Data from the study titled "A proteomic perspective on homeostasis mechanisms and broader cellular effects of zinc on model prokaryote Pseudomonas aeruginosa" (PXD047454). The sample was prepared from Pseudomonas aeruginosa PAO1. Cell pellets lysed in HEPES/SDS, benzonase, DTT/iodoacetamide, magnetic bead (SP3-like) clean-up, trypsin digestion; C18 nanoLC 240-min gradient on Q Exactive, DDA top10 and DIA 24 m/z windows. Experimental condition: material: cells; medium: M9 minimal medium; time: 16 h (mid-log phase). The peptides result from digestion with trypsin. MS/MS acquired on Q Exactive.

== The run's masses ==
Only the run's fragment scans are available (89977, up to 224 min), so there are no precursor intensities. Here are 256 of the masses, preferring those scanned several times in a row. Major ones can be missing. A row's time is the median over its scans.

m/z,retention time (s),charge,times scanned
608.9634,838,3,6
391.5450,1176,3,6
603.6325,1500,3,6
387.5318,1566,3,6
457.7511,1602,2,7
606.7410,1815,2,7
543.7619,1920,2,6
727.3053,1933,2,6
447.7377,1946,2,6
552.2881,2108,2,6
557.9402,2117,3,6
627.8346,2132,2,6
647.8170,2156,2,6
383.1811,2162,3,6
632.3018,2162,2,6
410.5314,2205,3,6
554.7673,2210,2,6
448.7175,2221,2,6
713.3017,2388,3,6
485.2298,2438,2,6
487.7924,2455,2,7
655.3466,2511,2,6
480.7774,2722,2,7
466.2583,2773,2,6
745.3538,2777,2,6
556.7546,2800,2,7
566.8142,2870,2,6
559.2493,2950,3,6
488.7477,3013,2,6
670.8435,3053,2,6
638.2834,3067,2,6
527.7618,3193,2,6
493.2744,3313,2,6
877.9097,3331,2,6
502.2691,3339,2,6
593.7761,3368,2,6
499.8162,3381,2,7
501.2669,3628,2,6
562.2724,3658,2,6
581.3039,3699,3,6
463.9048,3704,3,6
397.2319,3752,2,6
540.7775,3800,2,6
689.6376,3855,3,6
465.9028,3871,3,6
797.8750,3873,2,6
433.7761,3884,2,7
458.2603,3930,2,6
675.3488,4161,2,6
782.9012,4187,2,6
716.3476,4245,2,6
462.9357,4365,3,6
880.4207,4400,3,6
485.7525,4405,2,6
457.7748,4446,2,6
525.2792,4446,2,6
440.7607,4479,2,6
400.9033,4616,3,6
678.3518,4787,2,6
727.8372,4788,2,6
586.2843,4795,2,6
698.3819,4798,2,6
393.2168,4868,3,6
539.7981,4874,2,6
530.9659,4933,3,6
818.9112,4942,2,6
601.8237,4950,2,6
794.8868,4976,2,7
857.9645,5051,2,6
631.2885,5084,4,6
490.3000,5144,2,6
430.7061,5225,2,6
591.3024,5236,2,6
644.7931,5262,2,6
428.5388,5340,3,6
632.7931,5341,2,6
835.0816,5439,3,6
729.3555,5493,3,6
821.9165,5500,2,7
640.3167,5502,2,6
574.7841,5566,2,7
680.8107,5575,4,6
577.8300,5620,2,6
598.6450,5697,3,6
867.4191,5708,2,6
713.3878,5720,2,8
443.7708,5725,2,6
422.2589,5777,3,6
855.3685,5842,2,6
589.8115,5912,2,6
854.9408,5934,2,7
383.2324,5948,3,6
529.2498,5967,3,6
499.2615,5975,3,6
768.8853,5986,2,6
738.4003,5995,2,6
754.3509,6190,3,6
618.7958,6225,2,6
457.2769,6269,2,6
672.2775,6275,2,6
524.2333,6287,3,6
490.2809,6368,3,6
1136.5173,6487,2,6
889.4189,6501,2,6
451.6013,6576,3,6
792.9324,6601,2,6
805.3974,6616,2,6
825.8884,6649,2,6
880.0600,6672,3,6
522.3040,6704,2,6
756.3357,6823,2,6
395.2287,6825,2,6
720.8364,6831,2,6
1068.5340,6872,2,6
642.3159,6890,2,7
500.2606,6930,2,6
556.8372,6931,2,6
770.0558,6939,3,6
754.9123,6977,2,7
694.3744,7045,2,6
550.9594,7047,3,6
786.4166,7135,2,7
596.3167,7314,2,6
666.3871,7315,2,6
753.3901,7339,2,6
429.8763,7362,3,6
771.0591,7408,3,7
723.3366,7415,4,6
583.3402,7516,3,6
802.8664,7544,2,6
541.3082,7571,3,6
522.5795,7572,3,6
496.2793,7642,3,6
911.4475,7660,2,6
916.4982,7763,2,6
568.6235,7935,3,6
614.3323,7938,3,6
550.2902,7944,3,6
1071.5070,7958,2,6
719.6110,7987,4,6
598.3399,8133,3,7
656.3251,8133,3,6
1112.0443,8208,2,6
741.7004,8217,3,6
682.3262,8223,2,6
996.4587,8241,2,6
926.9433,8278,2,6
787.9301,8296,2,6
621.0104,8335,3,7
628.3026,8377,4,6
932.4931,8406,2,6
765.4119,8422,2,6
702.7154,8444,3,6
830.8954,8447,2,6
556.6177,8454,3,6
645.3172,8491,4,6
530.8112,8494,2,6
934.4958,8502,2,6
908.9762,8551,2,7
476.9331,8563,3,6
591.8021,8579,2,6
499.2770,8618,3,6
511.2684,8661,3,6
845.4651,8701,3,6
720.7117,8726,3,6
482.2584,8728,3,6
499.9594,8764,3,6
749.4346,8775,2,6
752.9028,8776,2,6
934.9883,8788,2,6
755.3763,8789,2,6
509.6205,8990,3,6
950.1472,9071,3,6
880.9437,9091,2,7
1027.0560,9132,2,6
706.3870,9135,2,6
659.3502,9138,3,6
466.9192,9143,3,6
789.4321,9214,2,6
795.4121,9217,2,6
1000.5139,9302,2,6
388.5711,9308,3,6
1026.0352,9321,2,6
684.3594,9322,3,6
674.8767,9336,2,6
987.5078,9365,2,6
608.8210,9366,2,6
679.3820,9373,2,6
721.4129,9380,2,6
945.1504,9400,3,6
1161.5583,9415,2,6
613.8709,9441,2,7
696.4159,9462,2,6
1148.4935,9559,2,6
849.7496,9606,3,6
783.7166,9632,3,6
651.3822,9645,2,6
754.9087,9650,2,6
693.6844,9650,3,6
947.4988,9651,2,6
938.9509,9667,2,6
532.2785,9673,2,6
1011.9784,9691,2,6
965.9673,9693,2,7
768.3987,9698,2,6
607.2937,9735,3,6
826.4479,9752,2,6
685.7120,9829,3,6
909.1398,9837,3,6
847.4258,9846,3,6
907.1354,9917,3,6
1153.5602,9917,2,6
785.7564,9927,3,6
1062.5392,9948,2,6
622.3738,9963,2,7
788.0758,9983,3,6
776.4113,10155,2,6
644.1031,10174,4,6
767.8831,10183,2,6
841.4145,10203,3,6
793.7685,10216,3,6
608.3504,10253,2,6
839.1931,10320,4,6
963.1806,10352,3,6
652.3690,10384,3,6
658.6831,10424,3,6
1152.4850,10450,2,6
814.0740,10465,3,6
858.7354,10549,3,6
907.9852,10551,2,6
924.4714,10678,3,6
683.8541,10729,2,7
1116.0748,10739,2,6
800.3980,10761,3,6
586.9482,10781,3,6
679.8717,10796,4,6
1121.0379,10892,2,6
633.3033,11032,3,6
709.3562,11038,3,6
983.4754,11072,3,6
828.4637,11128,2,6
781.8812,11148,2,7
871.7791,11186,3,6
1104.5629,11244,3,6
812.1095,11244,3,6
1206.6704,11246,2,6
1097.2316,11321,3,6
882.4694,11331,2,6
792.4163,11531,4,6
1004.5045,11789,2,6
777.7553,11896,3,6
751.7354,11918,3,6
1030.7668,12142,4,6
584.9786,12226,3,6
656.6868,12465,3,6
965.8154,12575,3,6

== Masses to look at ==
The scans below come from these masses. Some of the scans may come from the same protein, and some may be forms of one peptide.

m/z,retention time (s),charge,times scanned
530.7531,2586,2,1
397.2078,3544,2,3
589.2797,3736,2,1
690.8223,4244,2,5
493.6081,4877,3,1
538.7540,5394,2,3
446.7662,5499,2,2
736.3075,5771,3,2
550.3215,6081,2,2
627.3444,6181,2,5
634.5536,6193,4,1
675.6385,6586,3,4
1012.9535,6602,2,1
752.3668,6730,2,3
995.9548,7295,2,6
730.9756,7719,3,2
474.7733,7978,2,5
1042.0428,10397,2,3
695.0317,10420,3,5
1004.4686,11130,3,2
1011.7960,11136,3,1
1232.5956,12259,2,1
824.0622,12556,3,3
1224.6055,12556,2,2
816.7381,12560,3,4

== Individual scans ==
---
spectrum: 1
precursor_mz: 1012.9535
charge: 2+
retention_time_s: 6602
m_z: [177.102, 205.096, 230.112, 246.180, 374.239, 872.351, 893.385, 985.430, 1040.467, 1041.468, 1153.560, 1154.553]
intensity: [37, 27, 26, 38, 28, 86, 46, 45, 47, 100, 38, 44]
Annotated peaks: 246.18 [y2 +VK] | 374.24 [y3 +Q] | 1040.47 [y8] | 1153.56 [y9 +I] | 205.10 [b2 +GF] | 872.35 [b8] | 985.43 [b9 +I] | 177.10 [a2] | 230.11 [internal-TQ]
Best match: GFTQDDAHIFC[Carbamidomethyl]TEEQVK (prob. 0.90)
Source protein: Threonine--tRNA ligase (thrS, Q9I099)

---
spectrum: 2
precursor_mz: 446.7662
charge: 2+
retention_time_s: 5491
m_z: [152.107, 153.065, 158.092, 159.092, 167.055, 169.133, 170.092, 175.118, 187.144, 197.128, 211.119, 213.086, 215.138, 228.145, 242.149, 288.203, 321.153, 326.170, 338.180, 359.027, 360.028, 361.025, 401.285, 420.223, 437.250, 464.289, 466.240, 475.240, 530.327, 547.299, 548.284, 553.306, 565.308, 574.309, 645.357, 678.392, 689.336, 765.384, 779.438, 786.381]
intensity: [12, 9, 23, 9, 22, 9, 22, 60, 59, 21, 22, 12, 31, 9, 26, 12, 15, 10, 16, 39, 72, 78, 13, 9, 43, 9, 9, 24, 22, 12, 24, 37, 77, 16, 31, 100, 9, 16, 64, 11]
Annotated peaks: 175.12 [y1 +R] | 338.18 [y2 +Y] | 437.25 [y3 +V] | 565.31 [y4 +Q] | 678.39 [y5 +L] | 779.44 [y6 +T] | 215.14 [b2 +LT] | 158.09 [y1-NH3] | 321.15 [y2-NH3] | 420.22 [y3-NH3] | 547.30 [y4-H2O] | 548.28 [y4-NH3] | 197.13 [b2-H2O] | 187.14 [a2] | 242.15 [internal-LQ]
Best match: LTLQVYR (prob. 0.99)
Source protein: Threonine--tRNA ligase (thrS, Q9I099)

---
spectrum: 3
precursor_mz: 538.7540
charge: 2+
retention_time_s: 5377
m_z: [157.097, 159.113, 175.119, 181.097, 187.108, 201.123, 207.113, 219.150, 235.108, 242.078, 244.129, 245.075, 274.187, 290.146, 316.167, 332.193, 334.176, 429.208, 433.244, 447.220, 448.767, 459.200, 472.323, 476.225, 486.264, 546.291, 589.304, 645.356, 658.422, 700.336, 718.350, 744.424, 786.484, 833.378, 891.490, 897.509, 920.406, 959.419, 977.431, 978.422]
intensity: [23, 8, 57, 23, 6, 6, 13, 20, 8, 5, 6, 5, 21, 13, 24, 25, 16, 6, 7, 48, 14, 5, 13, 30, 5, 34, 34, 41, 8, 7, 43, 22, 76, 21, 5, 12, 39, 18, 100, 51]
Annotated peaks: 175.12 [y1 +R] | 290.15 [y2 +D] | 476.23 [y3 +W] | 589.30 [y4 +L] | 718.35 [y5 +E] | 833.38 [y6 +D] | 920.41 [y7 +S] | 977.43 [y8 +G] | 157.10 [b2 +VG] | 244.13 [b3 +S] | 459.20 [y3-NH3] | 700.34 [y5-H2O] | 959.42 [y8-H2O] | 245.08 [internal-DE]
Best match: VGSDELWDR (prob. 0.99)
Source protein: Threonine--tRNA ligase (thrS, Q9I099)

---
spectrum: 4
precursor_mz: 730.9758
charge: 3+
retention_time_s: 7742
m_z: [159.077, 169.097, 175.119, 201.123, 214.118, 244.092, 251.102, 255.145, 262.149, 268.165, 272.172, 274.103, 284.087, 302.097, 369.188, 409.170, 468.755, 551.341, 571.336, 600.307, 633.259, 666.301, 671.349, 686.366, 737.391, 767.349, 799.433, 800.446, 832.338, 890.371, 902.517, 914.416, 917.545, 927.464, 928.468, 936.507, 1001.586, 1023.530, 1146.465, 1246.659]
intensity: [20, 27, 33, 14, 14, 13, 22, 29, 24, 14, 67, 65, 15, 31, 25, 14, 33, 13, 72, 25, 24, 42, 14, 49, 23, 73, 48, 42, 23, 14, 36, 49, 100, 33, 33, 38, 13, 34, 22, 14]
Annotated peaks: 175.12 [y1 +R] | 262.15 [y2 +S] | 666.30 [y6] | 767.35 [y7 +T] | 914.42 [y8 +F] | 832.34 [b7] | 1146.47 [b10 +AEN]
Best match: SGHWSNYAENMFTTSSESR (prob. 0.90)
Source protein: Threonine--tRNA ligase (thrS, Q9I099)

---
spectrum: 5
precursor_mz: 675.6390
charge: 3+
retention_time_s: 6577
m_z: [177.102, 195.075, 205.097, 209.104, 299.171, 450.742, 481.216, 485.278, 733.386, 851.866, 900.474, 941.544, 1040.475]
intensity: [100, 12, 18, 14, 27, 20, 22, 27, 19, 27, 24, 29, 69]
Annotated peaks: 733.39 [y6] | 1040.48 [y8 +FC[Carbamidomethyl]] | 205.10 [b2 +GF] | 485.28 [y4-H2O] | 851.87 [y14-NH3^2] | 177.10 [a2] | 209.10 [internal-AH]
Best match: GFTQDDAHIFC[Carbamidomethyl]TEEQVK (prob. 0.60); or something else (prob. 0.40)
Source protein: Threonine--tRNA ligase (thrS, Q9I099), if the peptide is right

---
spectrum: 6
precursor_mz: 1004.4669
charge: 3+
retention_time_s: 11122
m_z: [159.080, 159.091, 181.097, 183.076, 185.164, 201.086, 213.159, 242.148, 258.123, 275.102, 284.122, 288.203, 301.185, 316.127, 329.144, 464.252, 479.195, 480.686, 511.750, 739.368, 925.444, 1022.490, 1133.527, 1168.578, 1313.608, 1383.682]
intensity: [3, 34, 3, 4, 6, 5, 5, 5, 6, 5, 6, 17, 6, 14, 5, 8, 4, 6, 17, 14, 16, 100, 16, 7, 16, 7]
Annotated peaks: 301.19 [y3 +GPK] | 464.25 [y4 +Y] | 739.37 [y7 +GAF] | 925.44 [y9 +GE] | 1022.49 [y10 +P] | 511.75 [y10^2] | 1313.61 [y12 +YQ] | 201.09 [b2 +AE] | 329.14 [b4 +GA] | 1383.68 [b15] | 1133.53 [y11-NH3] | 183.08 [b2-H2O] | 242.15 [internal-GAL] | 258.12 [internal-AW] | 284.12 [internal-PGE] | 316.13 [internal-WE] | 159.09 [Imm-W]
Best match: AEGALADALNESGLAWEYQPGEGAFYGPK (prob. 0.90)
Source protein: Threonine--tRNA ligase (thrS, Q9I099)

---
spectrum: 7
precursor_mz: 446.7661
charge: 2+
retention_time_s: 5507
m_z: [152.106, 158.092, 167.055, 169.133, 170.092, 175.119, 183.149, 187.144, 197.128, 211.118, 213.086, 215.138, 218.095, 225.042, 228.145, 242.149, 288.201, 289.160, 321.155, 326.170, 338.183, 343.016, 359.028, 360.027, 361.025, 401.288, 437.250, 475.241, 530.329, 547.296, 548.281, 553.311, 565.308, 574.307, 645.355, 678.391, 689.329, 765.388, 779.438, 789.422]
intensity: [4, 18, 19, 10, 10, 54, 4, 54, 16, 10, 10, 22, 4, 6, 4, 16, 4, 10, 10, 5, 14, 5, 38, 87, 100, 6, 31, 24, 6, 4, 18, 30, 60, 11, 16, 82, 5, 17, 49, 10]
Same precursor as scan 2 and at about the same time. Shared peaks include that scan's b2, y1, y2, y3, y4, y5 and y6.
Annotated peaks: 175.12 [y1 +R] | 338.18 [y2 +Y] | 437.25 [y3 +V] | 565.31 [y4 +Q] | 678.39 [y5 +L] | 779.44 [y6 +T] | 215.14 [b2 +LT] | 158.09 [y1-NH3] | 321.16 [y2-NH3] | 547.30 [y4-H2O] | 548.28 [y4-NH3] | 197.13 [b2-H2O] | 187.14 [a2] | 242.15 [internal-LQ]
Best match: LTLQVYR (prob. 0.99)
Source protein: Threonine--tRNA ligase (thrS, Q9I099)

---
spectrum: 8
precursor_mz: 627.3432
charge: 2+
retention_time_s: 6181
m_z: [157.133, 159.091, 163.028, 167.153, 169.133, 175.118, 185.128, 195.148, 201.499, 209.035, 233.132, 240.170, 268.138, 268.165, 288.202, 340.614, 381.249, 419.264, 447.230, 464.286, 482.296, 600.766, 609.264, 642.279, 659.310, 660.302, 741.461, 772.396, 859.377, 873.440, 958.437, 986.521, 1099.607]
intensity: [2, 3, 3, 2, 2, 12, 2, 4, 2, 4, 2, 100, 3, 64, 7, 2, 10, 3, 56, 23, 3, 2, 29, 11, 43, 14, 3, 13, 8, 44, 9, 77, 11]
Annotated peaks: 175.12 [y1 +R] | 447.23 [y4 +GSQ] | 659.31 [y6 +PD] | 772.40 [y7 +L] | 873.44 [y8 +T] | 986.52 [y9 +I] | 1099.61 [y10 +I] | 268.17 [b2 +[Carbamidomethyl]-PI] | 381.25 [b3 +I] | 482.30 [b4 +T] | 642.28 [y6-NH3] | 464.29 [b4-H2O] | 240.17 [a2]
Best match: [Carbamidomethyl]-PIITLPDGSQR (prob. 0.85); or something else (prob. 0.15)
Source protein: Threonine--tRNA ligase (thrS, Q9I099)

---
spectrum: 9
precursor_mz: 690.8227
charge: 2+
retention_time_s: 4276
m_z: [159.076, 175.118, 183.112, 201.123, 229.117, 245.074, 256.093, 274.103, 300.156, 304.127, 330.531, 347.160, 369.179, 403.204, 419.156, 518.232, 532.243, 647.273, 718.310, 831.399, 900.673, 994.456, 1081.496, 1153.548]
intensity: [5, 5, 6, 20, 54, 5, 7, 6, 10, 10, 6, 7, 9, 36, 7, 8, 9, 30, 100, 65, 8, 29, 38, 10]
Annotated peaks: 175.12 [y1 +R] | 403.20 [y3 +NN] | 518.23 [y4 +D] | 647.27 [y5 +E] | 718.31 [y6 +A] | 831.40 [y7 +I] | 994.46 [y8 +Y] | 1081.50 [y9 +S] | 229.12 [b2 +LD] | 300.16 [b3 +A] | 369.18 [b4-H2O] | 532.24 [b5-H2O] | 201.12 [a2] | 159.08 [internal-AS] | 256.09 [internal-DAS-H2O] | 274.10 [internal-DAS]
Best match: LDASYIAEDNNR (prob. 0.99)
Source protein: Threonine--tRNA ligase (thrS, Q9I099)

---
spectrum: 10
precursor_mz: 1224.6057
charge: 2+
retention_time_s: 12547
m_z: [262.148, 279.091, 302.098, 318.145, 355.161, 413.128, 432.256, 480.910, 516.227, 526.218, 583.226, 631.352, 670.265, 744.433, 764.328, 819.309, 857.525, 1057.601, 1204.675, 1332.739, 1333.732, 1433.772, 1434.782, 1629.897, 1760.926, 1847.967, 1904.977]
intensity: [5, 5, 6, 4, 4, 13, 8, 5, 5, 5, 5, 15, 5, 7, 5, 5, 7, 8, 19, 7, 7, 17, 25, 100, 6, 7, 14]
Annotated peaks: 262.15 [y2 +SR] | 432.26 [y4 +AV] | 631.35 [y6 +AQ] | 744.43 [y7 +L] | 857.53 [y8 +L] | 1057.60 [y10 +AE] | 1204.68 [y11 +F] | 1332.74 [y12 +Q] | 1433.77 [y13 +T] | 1629.90 [y15 +PV] | 1760.93 [y16 +M] | 1847.97 [y17 +S] | 1904.98 [y18 +G] | 819.31 [b8] | 413.13 [b4-H2O] | 526.22 [b5-H2O] | 583.23 [b6-H2O] | 670.27 [b7-H2O] | 302.10 [internal-GED] | 1333.73 [y12 iso1] | 1434.78 [y13 iso1]
Best match: EGEDLGSMPVTQFAELLAQAVSR (prob. 0.99)
Source protein: Threonine--tRNA ligase (thrS, Q9I099)

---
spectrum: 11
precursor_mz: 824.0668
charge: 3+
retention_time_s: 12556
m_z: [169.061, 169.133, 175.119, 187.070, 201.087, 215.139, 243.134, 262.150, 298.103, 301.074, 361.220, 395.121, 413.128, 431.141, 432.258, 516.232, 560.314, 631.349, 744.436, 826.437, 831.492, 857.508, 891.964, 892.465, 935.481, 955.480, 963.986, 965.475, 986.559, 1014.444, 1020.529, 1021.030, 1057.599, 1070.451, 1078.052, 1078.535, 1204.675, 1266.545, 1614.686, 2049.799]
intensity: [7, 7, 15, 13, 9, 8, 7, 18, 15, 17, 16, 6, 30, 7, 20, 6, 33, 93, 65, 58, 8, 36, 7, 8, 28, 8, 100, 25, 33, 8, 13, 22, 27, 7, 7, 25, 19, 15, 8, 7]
Annotated peaks: -
Best match: unassigned

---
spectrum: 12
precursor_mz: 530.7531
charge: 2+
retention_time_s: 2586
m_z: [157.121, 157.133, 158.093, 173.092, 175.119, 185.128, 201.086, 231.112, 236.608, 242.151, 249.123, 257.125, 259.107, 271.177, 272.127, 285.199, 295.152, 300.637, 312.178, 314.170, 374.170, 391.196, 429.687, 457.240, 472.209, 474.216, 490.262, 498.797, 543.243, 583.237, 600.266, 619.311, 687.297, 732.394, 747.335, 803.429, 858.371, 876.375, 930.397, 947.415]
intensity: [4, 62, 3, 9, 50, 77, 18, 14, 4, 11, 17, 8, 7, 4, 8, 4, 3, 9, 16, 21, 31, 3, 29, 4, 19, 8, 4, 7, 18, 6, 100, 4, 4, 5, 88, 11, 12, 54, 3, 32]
Annotated peaks: 175.12 [y1 +R] | 312.18 [y2 +H] | 472.21 [y3 +C[Carbamidomethyl]] | 543.24 [y4 +A] | 272.13 [y4^2] | 600.27 [y5 +G] | 300.64 [y5^2] | 747.34 [y6 +F] | 374.17 [y6^2] | 876.38 [y7 +E] | 947.42 [y8 +A] | 474.22 [y8^2] | 185.13 [b2 +LA] | 314.17 [b3 +E] | 158.09 [y1-NH3] | 295.15 [y2-NH3] | 583.24 [y5-NH3] | 858.37 [y7-H2O] | 429.69 [y7-H2O^2] | 157.13 [a2] | 173.09 [internal-AE-CO] | 201.09 [internal-AE]
Best match: LAEFGAC[Carbamidomethyl]HR (prob. 0.99)
Source protein: Threonine--tRNA ligase (thrS, Q9I099)

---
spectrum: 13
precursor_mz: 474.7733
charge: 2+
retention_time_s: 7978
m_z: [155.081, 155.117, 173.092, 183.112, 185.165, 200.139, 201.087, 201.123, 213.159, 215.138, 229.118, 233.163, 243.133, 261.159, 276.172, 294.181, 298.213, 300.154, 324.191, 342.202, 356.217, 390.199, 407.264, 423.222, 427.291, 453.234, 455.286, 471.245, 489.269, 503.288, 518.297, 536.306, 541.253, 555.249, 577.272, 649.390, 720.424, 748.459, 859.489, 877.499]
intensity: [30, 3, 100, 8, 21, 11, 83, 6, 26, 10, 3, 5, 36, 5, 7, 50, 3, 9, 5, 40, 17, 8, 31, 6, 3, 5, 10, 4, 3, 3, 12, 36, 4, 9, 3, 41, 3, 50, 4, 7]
Annotated peaks: 294.18 [y2 +FK] | 407.26 [y3 +L] | 536.31 [y4 +E] | 649.39 [y5 +I] | 748.46 [y6 +V] | 877.50 [y7 +E] | 201.09 [b2 +AE] | 300.15 [b3 +V] | 276.17 [y2-H2O] | 518.30 [y4-H2O] | 859.49 [y7-H2O] | 173.09 [a2] | 185.17 [internal-VI-CO] | 201.12 [internal-EV-CO] | 213.16 [internal-VI] | 215.14 [internal-IE-CO] | 229.12 [internal-EV] | 233.16 [internal-LF-CO] | 243.13 [internal-IE] | 261.16 [internal-LF] | 324.19 [internal-EVI-H2O] | 342.20 [internal-EVI] | 356.22 [internal-IEL] | 390.20 [internal-ELF] | 455.29 [internal-VIEL] | 471.25 [internal-EVIE] | 503.29 [internal-IELF]
Best match: AEVIELFK (prob. 0.99)
Source protein: Threonine--tRNA ligase (thrS, Q9I099)

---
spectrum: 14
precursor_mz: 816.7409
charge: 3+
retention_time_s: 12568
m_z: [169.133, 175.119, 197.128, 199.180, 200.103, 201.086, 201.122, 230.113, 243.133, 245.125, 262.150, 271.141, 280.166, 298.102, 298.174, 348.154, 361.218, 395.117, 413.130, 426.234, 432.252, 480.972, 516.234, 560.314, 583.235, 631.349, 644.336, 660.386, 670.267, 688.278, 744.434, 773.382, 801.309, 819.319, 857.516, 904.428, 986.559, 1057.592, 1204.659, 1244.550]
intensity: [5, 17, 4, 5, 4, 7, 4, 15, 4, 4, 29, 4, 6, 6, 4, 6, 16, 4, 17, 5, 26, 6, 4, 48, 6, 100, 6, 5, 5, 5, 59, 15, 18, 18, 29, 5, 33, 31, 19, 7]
Same neutral mass as scan 10, at another charge and at about the same time. The peaks in common include scan 10's b8, y2, y4, y6, y7, y8, y10 and y11.
Annotated peaks: 175.12 [y1 +R] | 262.15 [y2 +S] | 361.22 [y3 +V] | 432.25 [y4 +A] | 560.31 [y5 +Q] | 631.35 [y6 +A] | 744.43 [y7 +L] | 857.52 [y8 +L] | 986.56 [y9 +E] | 1057.59 [y10 +A] | 1204.66 [y11 +F] | 688.28 [b7] | 819.32 [b8 +M] | 1244.55 [b12] | 245.13 [y2-NH3] | 298.10 [b3-H2O] | 413.13 [b4-H2O] | 583.24 [b6-H2O] | 670.27 [b7-H2O] | 801.31 [b8-H2O] | 169.13 [internal-PV-CO] | 197.13 [internal-PV] | 200.10 [internal-AQ] | 201.09 [internal-AE] | 201.12 [internal-VT] | 230.11 [internal-TQ] | 243.13 [internal-EL] | 271.14 [internal-AQA] | 280.17 [internal-PVT-H2O] | 298.17 [internal-PVT] | 348.15 [internal-FAE] | 426.23 [internal-PVTQ] | 644.34 [internal-PVTQFA]
Best match: EGEDLGSMPVTQFAELLAQAVSR (prob. 0.99)
Source protein: Threonine--tRNA ligase (thrS, Q9I099)

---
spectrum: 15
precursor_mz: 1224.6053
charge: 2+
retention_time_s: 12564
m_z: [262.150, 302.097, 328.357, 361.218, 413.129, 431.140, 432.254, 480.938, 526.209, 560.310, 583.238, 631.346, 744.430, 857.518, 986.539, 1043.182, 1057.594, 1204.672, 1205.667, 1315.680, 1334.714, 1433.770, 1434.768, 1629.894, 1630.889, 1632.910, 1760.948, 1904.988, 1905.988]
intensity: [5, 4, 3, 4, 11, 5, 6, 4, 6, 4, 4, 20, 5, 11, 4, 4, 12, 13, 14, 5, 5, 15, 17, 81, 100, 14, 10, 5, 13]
Same precursor as scan 10 and at about the same time. The peaks in common include that scan's y7, y8, y10, y11, y13, y15, y16 and y18.
Annotated peaks: 262.15 [y2 +SR] | 361.22 [y3 +V] | 432.25 [y4 +A] | 560.31 [y5 +Q] | 631.35 [y6 +A] | 744.43 [y7 +L] | 857.52 [y8 +L] | 1057.59 [y10 +AE] | 1204.67 [y11 +F] | 1433.77 [y13 +TQ] | 1629.89 [y15 +PV] | 1760.95 [y16 +M] | 1904.99 [y18 +GS] | 431.14 [b4] | 1315.68 [y12-NH3] | 413.13 [b4-H2O] | 526.21 [b5-H2O] | 583.24 [b6-H2O] | 302.10 [internal-GED] | 1205.67 [y11 iso1] | 1434.77 [y13 iso1] | 1630.89 [y15 iso1]
Best match: EGEDLGSMPVTQFAELLAQAVSR (prob. 0.99)
Source protein: Threonine--tRNA ligase (thrS, Q9I099)

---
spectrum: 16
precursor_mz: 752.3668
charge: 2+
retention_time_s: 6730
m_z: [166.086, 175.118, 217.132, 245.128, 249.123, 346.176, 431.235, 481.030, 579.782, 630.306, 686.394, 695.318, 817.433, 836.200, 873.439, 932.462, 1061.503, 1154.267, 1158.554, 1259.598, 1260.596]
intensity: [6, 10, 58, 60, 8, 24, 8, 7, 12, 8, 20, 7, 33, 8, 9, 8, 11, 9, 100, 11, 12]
Annotated peaks: 175.12 [y1 +R] | 431.24 [y3 +QQ] | 686.39 [y6 +AAI] | 817.43 [y7 +M] | 932.46 [y8 +D] | 1061.50 [y9 +E] | 1158.55 [y10 +P] | 579.78 [y10^2] | 1259.60 [y11 +T] | 630.31 [y11^2] | 245.13 [b2 +PF] | 346.18 [b3 +T] | 217.13 [a2] | 249.12 [internal-FT] | 1260.60 [y11 iso1]
Best match: PFTPEDMAAIQQR (prob. 0.99)
Source protein: Threonine--tRNA ligase (thrS, Q9I099)

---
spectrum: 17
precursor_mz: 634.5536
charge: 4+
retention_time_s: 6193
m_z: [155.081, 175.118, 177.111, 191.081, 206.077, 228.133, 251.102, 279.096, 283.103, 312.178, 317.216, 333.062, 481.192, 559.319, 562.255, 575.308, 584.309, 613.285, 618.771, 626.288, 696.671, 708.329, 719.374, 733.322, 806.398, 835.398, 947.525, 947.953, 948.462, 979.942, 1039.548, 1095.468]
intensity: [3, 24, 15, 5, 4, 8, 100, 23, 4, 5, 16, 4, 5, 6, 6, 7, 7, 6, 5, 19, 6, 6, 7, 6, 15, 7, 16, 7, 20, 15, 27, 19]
Annotated peaks: 317.22 [y3 +GLK] | 559.32 [y5 +NQ] | 947.53 [y8 +QIF] | 979.94 [y16^2] | 279.10 [b2 +DY] | 1095.47 [b9] | 947.95 [y16-CH4SO^2] | 251.10 [a2] | 228.13 [internal-VQ]
Best match: DYAVKPM[Oxidation]NC[Carbamidomethyl]PC[Carbamidomethyl]HVQIFNQGLK (prob. 0.90)
Source protein: Threonine--tRNA ligase (thrS, Q9I099)

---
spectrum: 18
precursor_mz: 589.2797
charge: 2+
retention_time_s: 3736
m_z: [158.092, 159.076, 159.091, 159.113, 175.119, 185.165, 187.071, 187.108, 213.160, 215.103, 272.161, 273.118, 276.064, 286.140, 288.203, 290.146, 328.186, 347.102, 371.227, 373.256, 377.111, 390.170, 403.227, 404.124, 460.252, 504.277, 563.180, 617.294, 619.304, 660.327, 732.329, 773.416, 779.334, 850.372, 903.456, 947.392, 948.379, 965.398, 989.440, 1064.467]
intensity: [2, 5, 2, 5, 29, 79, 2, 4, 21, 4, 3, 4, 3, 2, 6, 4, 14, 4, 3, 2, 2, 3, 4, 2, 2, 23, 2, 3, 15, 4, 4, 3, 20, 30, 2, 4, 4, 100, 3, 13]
Annotated peaks: 175.12 [y1 +R] | 290.15 [y2 +D] | 403.23 [y3 +I] | 504.28 [y4 +T] | 619.30 [y5 +D] | 779.33 [y6 +C[Carbamidomethyl]] | 390.17 [y6^2] | 850.37 [y7 +A] | 965.40 [y8 +D] | 1064.47 [y9 +V] | 213.16 [b2 +LV] | 328.19 [b3 +D] | 158.09 [y1-NH3] | 273.12 [y2-NH3] | 947.39 [y8-H2O] | 948.38 [y8-NH3] | 185.17 [a2] | 159.08 [internal-DA-CO] | 187.07 [internal-DA] | 187.11 [internal-VD-CO] | 215.10 [internal-VD] | 276.06 [internal-C[Carbamidomethyl]D] | 286.14 [internal-VDA] | 347.10 [internal-DAC[Carbamidomethyl]] | 377.11 [internal-C[Carbamidomethyl]DT]
Best match: LVDAC[Carbamidomethyl]DTIDR (prob. 0.99)
Source protein: Threonine--tRNA ligase (thrS, Q9I099)

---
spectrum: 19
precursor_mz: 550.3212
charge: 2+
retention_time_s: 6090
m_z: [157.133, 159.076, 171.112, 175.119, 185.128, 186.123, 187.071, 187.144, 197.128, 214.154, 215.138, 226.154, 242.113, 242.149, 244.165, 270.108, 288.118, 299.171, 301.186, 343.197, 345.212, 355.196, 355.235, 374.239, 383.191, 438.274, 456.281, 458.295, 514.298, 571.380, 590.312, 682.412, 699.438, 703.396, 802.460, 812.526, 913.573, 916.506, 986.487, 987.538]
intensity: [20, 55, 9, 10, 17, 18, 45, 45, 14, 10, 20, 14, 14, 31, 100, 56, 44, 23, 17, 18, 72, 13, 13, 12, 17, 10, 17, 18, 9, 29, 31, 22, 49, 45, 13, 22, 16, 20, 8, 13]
Annotated peaks: 244.17 [y2 +PK] | 345.21 [y3 +T] | 458.30 [y4 +I] | 571.38 [y5 +I] | 699.44 [y6 +Q] | 812.53 [y7 +L] | 913.57 [y8 +T] | 187.07 [b2 +DA] | 288.12 [b3 +T] | 226.15 [y2-H2O] | 682.41 [y6-NH3] | 270.11 [b3-H2O] | 383.19 [b4-H2O] | 159.08 [a2] | 187.14 [internal-TL-CO] | 197.13 [internal-TL-H2O] | 214.15 [internal-LQ-CO] | 215.14 [internal-TL] | 242.15 [internal-LQ] | 343.20 [internal-TLQ] | 355.24 [internal-LQI] | 456.28 [internal-TLQI]
Best match: DATLQIITPK (prob. 0.99)
Source protein: Threonine--tRNA ligase (thrS, Q9I099)
Probable co-eluting peptide: LANVLSEAGVK/2 at m/z 550.82, with 185.13 [b2] | 299.17 [b3] | 374.24 [y4] | 590.31 [y6] | 703.40 [y7] | 802.46 [y8] | 916.51 [y9] | 987.54 [y10]

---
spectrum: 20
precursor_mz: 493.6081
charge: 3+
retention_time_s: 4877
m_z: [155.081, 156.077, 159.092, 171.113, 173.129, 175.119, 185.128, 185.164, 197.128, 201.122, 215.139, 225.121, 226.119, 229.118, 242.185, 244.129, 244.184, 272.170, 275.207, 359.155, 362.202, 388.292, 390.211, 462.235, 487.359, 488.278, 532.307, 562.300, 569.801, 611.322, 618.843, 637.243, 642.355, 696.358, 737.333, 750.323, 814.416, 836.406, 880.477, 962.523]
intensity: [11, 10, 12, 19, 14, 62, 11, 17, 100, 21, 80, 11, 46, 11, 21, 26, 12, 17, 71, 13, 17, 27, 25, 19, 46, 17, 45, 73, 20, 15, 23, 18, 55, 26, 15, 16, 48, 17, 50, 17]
Annotated peaks: 275.21 [y2 +KK] | 388.29 [y3 +I] | 487.36 [y4 +V] | 244.18 [y4^2] | 880.48 [y7 +DYD] | 562.30 [y9^2 +DK] | 618.84 [y10^2 +I] | 225.12 [b2-H2O] | 696.36 [b6-H2O] | 215.14 [a2] | 359.16 [internal-DKD]
Best match: ELIDKDYDVIKK (prob. 0.99)
Source protein: Threonine--tRNA ligase (thrS, Q9I099)

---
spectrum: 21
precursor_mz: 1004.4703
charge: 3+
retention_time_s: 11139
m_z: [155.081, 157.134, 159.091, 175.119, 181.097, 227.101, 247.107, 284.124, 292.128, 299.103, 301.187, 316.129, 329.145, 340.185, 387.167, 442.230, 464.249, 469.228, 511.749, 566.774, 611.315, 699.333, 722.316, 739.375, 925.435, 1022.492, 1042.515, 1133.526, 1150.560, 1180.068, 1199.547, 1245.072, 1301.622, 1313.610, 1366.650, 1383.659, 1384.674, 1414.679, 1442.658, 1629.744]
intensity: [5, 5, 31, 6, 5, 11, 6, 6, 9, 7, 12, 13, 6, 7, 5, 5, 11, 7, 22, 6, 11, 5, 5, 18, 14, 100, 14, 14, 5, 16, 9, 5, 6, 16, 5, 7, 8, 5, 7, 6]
Same precursor as scan 6 and at about the same time. The peaks in common include that scan's b15, y3, y4, y7, y9, y10, y10^2 and y12.
Annotated peaks: 301.19 [y3 +GPK] | 464.25 [y4 +Y] | 611.32 [y5 +F] | 739.38 [y7 +GA] | 925.44 [y9 +GE] | 1022.49 [y10 +P] | 511.75 [y10^2] | 1150.56 [y11 +Q] | 1313.61 [y12 +Y] | 1442.66 [y13 +E] | 329.15 [b4] | 442.23 [b5 +L] | 699.33 [b8 +ADA] | 1199.55 [b13] | 1383.66 [b15 +LA] | 1133.53 [y11-NH3] | 566.77 [y11-H2O^2] | 1366.65 [b15-NH3] | 155.08 [internal-PG] | 284.12 [internal-PGE] | 292.13 [internal-YQ] | 316.13 [internal-WE] | 387.17 [internal-AWE] | 159.09 [Imm-W] | 1384.67 [b15 iso1]
Best match: AEGALADALNESGLAWEYQPGEGAFYGPK (prob. 0.99)
Source protein: Threonine--tRNA ligase (thrS, Q9I099)

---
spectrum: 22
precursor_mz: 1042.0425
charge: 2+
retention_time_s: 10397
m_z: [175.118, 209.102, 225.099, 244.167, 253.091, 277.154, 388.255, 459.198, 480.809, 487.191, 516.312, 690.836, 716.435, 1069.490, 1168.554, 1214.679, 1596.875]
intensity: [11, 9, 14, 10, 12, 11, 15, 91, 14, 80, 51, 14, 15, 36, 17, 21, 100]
Annotated peaks: 388.26 [y4] | 516.31 [y6 +GA] | 716.44 [y8 +SI] | 1214.68 [y13] | 1596.88 [y17] | 487.19 [b4] | 1069.49 [b10] | 1168.55 [b11 +V] | 459.20 [a4] | 225.10 [internal-DH-CO] | 253.09 [internal-DH]
Best match: SFDHPVSVAEVAQSIGAGLAK (prob. 0.90)
Source protein: Threonine--tRNA ligase (thrS, Q9I099)

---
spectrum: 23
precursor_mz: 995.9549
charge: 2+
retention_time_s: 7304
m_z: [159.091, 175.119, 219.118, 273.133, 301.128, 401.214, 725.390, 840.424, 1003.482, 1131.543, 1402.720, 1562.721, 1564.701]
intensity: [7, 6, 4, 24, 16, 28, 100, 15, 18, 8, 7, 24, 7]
Annotated peaks: 175.12 [y1 +R] | 401.21 [y3 +PE] | 725.39 [y6 +PNL] | 840.42 [y7 +D] | 1003.48 [y8 +Y] | 1131.54 [y9 +Q] | 1562.72 [y13] | 301.13 [b2 +NW] | 273.13 [a2] | 159.09 [Imm-W]
Best match: NWQC[Carbamidomethyl]GTLQYDPNLPER (prob. 0.99)
Source protein: Threonine--tRNA ligase (thrS, Q9I099)

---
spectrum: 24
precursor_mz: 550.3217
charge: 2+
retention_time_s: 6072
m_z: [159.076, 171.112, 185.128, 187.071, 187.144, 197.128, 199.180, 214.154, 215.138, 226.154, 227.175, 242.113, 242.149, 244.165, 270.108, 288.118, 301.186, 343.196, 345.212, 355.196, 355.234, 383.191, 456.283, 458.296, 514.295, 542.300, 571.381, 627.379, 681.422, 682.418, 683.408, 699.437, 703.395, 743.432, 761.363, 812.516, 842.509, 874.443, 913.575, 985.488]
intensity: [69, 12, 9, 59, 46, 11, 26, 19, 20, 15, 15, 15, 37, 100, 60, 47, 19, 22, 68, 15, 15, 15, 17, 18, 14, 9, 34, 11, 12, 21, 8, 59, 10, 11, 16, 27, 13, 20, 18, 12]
Same precursor as scan 19 and at about the same time. The peaks in common include that scan's b3, y2, y3, y4, y5, y6, y7 and y8.
Annotated peaks: 244.17 [y2 +PK] | 345.21 [y3 +T] | 458.30 [y4 +I] | 571.38 [y5 +I] | 699.44 [y6 +Q] | 812.52 [y7 +L] | 913.58 [y8 +T] | 187.07 [b2 +DA] | 288.12 [b3 +T] | 226.15 [y2-H2O] | 681.42 [y6-H2O] | 682.42 [y6-NH3] | 270.11 [b3-H2O] | 383.19 [b4-H2O] | 159.08 [a2] | 187.14 [internal-TL-CO] | 197.13 [internal-TL-H2O] | 199.18 [internal-II-CO] | 214.15 [internal-LQ-CO] | 215.14 [internal-TL] | 227.18 [internal-II] | 242.15 [internal-LQ] | 343.20 [internal-TLQ] | 355.23 [internal-LQI] | 456.28 [internal-TLQI]
Best match: DATLQIITPK (prob. 0.99)
Source protein: Threonine--tRNA ligase (thrS, Q9I099)

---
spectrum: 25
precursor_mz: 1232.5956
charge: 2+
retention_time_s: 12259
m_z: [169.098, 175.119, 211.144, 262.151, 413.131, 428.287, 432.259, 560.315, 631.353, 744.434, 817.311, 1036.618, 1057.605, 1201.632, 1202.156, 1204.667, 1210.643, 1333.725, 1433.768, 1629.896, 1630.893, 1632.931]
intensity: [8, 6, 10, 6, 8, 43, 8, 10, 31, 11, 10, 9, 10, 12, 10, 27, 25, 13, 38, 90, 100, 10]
Compared with scan 14, this peptide measures about 15.98 Da heavier. Shared peaks include scan 14's y1, y2, y4, y5, y6, y7, y10 and y11.
Annotated peaks: 175.12 [y1 +R] | 262.15 [y2 +S] | 432.26 [y4 +AV] | 560.32 [y5 +Q] | 631.35 [y6 +A] | 744.43 [y7 +L] | 1057.61 [y10 +AEL] | 1204.67 [y11 +F] | 1433.77 [y13 +TQ] | 1629.90 [y15 +PV] | 413.13 [b4-H2O] | 817.31 [b8-H2O] | 1630.89 [y15 iso1]
Best match: EGEDLGSM[Oxidation]PVTQFAELLAQAVSR (prob. 0.90)
Source protein: Threonine--tRNA ligase (thrS, Q9I099)

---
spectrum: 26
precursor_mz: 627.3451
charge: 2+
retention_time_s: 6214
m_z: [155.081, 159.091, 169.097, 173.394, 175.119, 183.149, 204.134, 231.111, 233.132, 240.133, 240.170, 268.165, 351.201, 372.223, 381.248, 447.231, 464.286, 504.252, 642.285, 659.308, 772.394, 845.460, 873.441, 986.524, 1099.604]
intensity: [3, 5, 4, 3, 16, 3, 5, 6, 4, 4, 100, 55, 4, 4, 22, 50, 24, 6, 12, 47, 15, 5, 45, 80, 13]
Same precursor as scan 8. Shared peaks include scan 8's b3, y1, y4, y6, y7, y8, y9 and y10.
Annotated peaks: 175.12 [y1 +R] | 447.23 [y4 +GSQ] | 659.31 [y6 +PD] | 772.39 [y7 +L] | 873.44 [y8 +T] | 986.52 [y9 +I] | 1099.60 [y10 +I] | 155.08 [b1 +[Carbamidomethyl]-P] | 268.17 [b2 +I] | 381.25 [b3 +I] | 642.29 [y6-NH3] | 464.29 [b4-H2O] | 240.17 [a2]
Best match: [Carbamidomethyl]-PIITLPDGSQR (prob. 0.80); or something else (prob. 0.20)
Source protein: Threonine--tRNA ligase (thrS, Q9I099), if the peptide is right

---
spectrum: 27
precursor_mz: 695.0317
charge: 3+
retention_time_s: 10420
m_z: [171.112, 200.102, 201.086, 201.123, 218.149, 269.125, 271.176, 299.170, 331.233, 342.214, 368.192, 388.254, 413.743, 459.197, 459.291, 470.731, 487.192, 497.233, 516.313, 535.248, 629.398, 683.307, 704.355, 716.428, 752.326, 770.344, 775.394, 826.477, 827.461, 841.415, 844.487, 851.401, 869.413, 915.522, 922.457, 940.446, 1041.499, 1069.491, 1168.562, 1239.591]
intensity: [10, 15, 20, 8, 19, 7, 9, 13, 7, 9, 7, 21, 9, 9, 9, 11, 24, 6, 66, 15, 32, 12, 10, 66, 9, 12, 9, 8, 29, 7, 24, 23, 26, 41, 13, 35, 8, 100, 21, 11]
The same neutral mass as scan 22, at another charge and at about the same time. Recurring here: that scan's b4, b10, b11, y4, y6 and y8.
Annotated peaks: 218.15 [y2 +AK] | 331.23 [y3 +L] | 388.25 [y4 +G] | 459.29 [y5 +A] | 516.31 [y6 +G] | 629.40 [y7 +I] | 716.43 [y8 +S] | 844.49 [y9 +Q] | 915.52 [y10 +A] | 487.19 [b4] | 683.31 [b6 +PV] | 770.34 [b7 +S] | 869.41 [b8 +V] | 940.45 [b9 +A] | 470.73 [b9^2] | 1069.49 [b10 +E] | 535.25 [b10^2] | 1168.56 [b11 +V] | 1239.59 [b12 +A] | 201.12 [y2-NH3] | 826.48 [y9-H2O] | 827.46 [y9-NH3] | 413.74 [y9-H2O^2] | 851.40 [b8-H2O] | 459.20 [a4] | 841.42 [a8] | 1041.50 [a10] | 171.11 [internal-VA] | 200.10 [internal-AQ] | 201.09 [internal-AE] | 299.17 [internal-VAQ]
Best match: SFDHPVSVAEVAQSIGAGLAK (prob. 0.99)
Source protein: Threonine--tRNA ligase (thrS, Q9I099)

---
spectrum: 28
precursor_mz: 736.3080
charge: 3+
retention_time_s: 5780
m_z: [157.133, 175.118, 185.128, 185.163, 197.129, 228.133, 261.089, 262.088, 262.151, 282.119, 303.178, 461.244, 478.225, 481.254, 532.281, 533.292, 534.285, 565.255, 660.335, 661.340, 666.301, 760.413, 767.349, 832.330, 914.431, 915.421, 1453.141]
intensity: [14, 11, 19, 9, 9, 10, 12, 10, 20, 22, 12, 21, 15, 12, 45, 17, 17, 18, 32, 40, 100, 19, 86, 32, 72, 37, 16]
Against scan 4, the neutral mass is about 16.00 Da heavier. The peaks in common include scan 4's b7, y1, y2, y6 and y7.
Annotated peaks: 175.12 [y1 +R] | 262.15 [y2 +S] | 478.23 [y4 +SE] | 565.26 [y5 +S] | 666.30 [y6 +T] | 767.35 [y7 +T] | 282.12 [b3 +SGH] | 832.33 [b7]
Best match: SGHWSNYAENM[Oxidation]FTTSSESR (prob. 0.99)
Source protein: Threonine--tRNA ligase (thrS, Q9I099)

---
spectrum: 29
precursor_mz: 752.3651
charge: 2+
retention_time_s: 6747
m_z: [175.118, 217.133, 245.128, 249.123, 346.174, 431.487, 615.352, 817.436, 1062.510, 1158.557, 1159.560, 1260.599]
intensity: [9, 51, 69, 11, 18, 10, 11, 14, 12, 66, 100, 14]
Same precursor as scan 16 and at about the same time. Shared peaks include scan 16's b2, b3, y1, y7 and y10.
Annotated peaks: 175.12 [y1 +R] | 615.35 [y5] | 817.44 [y7 +MA] | 1158.56 [y10 +PED] | 245.13 [b2 +PF] | 346.17 [b3 +T] | 217.13 [a2] | 249.12 [internal-FT]
Best match: PFTPEDMAAIQQR (prob. 0.90)
Source protein: Threonine--tRNA ligase (thrS, Q9I099)

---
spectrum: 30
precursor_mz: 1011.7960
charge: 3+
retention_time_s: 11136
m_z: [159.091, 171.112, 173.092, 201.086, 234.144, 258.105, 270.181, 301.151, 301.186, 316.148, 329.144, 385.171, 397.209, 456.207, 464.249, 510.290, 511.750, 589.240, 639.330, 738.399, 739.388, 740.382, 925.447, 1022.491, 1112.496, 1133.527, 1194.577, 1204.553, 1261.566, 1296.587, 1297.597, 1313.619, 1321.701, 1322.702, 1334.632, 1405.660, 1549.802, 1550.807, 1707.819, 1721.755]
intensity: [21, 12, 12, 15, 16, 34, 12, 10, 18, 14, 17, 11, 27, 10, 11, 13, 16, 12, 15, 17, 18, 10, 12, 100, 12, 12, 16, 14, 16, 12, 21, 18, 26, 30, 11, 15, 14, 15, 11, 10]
Annotated peaks: 301.19 [y3 +GPK] | 464.25 [y4 +Y] | 739.39 [y7 +GAF] | 925.45 [y9 +GE] | 1022.49 [y10 +P] | 511.75 [y10^2] | 1313.62 [y12 +YQ] | 1296.59 [y24^2] | 201.09 [b2 +AE] | 258.11 [b3 +G] | 329.14 [b4 +A] | 1334.63 [b14] | 1405.66 [b15 +A] | 1133.53 [y11-NH3] | 173.09 [a2] | 301.15 [a4] | 171.11 [internal-GL] | 159.09 [Imm-W]
Best match: AEGALADALNESGLAWEYQPGEGAFYGPK + a sodium ion in place of a proton (+21.982 Da) (site open) (prob. 0.40); or something else (prob. 0.60)
Source protein: Threonine--tRNA ligase (thrS, Q9I099), if the peptide is right

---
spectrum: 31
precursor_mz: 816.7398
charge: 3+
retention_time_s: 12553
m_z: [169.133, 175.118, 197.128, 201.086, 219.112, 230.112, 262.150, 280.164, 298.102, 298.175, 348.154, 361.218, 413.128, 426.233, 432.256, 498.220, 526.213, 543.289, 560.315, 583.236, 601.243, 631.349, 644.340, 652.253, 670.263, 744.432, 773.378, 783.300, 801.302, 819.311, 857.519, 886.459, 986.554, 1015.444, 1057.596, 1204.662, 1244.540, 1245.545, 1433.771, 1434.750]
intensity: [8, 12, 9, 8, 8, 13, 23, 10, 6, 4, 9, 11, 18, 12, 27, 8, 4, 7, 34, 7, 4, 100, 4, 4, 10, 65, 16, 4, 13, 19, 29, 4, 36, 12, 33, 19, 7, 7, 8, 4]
Same neutral mass as scan 10, in a different charge state and at about the same time. The peaks in common include scan 10's y2, y4, y6, y7, y8, y10, y11 and y13.
Annotated peaks: 175.12 [y1 +R] | 262.15 [y2 +S] | 361.22 [y3 +V] | 432.26 [y4 +A] | 560.32 [y5 +Q] | 631.35 [y6 +A] | 744.43 [y7 +L] | 857.52 [y8 +L] | 986.55 [y9 +E] | 1057.60 [y10 +A] | 1204.66 [y11 +F] | 1433.77 [y13 +TQ] | 601.24 [b6] | 819.31 [b8 +SM] | 1015.44 [b10 +PV] | 1244.54 [b12 +TQ] | 543.29 [y5-NH3] | 298.10 [b3-H2O] | 413.13 [b4-H2O] | 526.21 [b5-H2O] | 583.24 [b6-H2O] | 670.26 [b7-H2O] | 801.30 [b8-H2O] | 169.13 [internal-PV-CO] | 197.13 [internal-PV] | 201.09 [internal-AE] | 219.11 [internal-FA] | 230.11 [internal-TQ] | 280.16 [internal-PVT-H2O] | 298.18 [internal-PVT] | 348.15 [internal-FAE] | 426.23 [internal-PVTQ] | 644.34 [internal-PVTQFA] | 1245.55 [b12 iso1]
Best match: EGEDLGSMPVTQFAELLAQAVSR (prob. 0.99)
Source protein: Threonine--tRNA ligase (thrS, Q9I099)

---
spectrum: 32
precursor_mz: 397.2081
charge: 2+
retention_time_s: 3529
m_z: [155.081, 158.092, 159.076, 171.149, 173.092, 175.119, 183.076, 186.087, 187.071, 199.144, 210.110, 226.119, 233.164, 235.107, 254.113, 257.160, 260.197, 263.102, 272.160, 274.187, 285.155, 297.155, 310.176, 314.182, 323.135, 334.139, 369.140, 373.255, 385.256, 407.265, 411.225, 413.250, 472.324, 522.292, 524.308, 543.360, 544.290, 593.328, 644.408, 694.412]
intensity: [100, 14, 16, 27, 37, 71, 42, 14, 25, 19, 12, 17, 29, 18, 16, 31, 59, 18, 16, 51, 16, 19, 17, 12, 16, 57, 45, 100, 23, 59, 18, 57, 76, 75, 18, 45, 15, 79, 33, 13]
Annotated peaks: 260.20 [y2 +IK] | 407.27 [y3 +F] | 522.29 [y4 +D] | 593.33 [y5 +A] | 183.08 [b2-H2O] | 254.11 [b3-H2O] | 369.14 [b4-H2O] | 173.09 [a2] | 334.14 [internal-ADF]
Best match: EAADFIK (prob. 0.99)
Source protein: Threonine--tRNA ligase (thrS, Q9I099)
Probable co-eluting peptide: KGQVMTAVVVR/3 at m/z 396.57, with 175.12 [y1] | 274.19 [y2] | 314.18 [b3] | 373.26 [y3] | 413.25 [b4] | 472.32 [y4] | 543.36 [y5] | 544.29 [b5] | 644.41 [y6]

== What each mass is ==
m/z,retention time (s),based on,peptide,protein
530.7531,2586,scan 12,LAEFGAC[Carbamidomethyl]HR,thrS
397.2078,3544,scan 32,EAADFIK,thrS
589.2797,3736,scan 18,LVDAC[Carbamidomethyl]DTIDR,thrS
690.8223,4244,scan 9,LDASYIAEDNNR,thrS
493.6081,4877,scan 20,ELIDKDYDVIKK,thrS
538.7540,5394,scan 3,VGSDELWDR,thrS
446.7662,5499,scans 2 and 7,LTLQVYR,thrS
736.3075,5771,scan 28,SGHWSNYAENM[Oxidation]FTTSSESR,thrS
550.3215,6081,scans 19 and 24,DATLQIITPK,thrS
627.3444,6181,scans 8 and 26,[Carbamidomethyl]-PIITLPDGSQR,thrS
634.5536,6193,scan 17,DYAVKPM[Oxidation]NC[Carbamidomethyl]PC[Carbamidomethyl]HVQIFNQGLK,thrS
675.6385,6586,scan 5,GFTQDDAHIFC[Carbamidomethyl]TEEQVK (uncertain),"thrS, if the peptide is right"
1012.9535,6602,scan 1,GFTQDDAHIFC[Carbamidomethyl]TEEQVK,thrS
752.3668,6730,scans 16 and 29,PFTPEDMAAIQQR,thrS
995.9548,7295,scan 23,NWQC[Carbamidomethyl]GTLQYDPNLPER,thrS
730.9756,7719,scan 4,SGHWSNYAENMFTTSSESR,thrS
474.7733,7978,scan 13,AEVIELFK,thrS
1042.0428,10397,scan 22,SFDHPVSVAEVAQSIGAGLAK,thrS
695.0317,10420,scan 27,SFDHPVSVAEVAQSIGAGLAK,thrS
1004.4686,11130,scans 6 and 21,AEGALADALNESGLAWEYQPGEGAFYGPK,thrS
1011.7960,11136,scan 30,AEGALADALNESGLAWEYQPGEGAFYGPK with a sodium ion in place of a proton (+21.982 Da); the site is not settled (only a guess),"thrS, if the peptide is right"
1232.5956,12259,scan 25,EGEDLGSM[Oxidation]PVTQFAELLAQAVSR,thrS
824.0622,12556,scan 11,unknown,-
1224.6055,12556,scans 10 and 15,EGEDLGSMPVTQFAELLAQAVSR,thrS
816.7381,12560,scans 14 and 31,EGEDLGSMPVTQFAELLAQAVSR,thrS

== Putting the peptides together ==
- Scans 1, 2, 3, 4, 6, 7, 8, 9, 10, 12, 13, 14, 15, 16, 17, 18, 19, 20, 21, 22, 23, 24, 25, 27, 28, 29, 31 and 32: 18 peptides of Threonine--tRNA ligase (thrS, Q9I099). These scans cover residues 2-33, 44-63, 111-123, 126-137, 142-149, 306-345, 354-362, 377-393, 395-408, 427-464, 476-503 and 611-633 of its 640 residues. Scans 5, 26 and 30 may belong here too.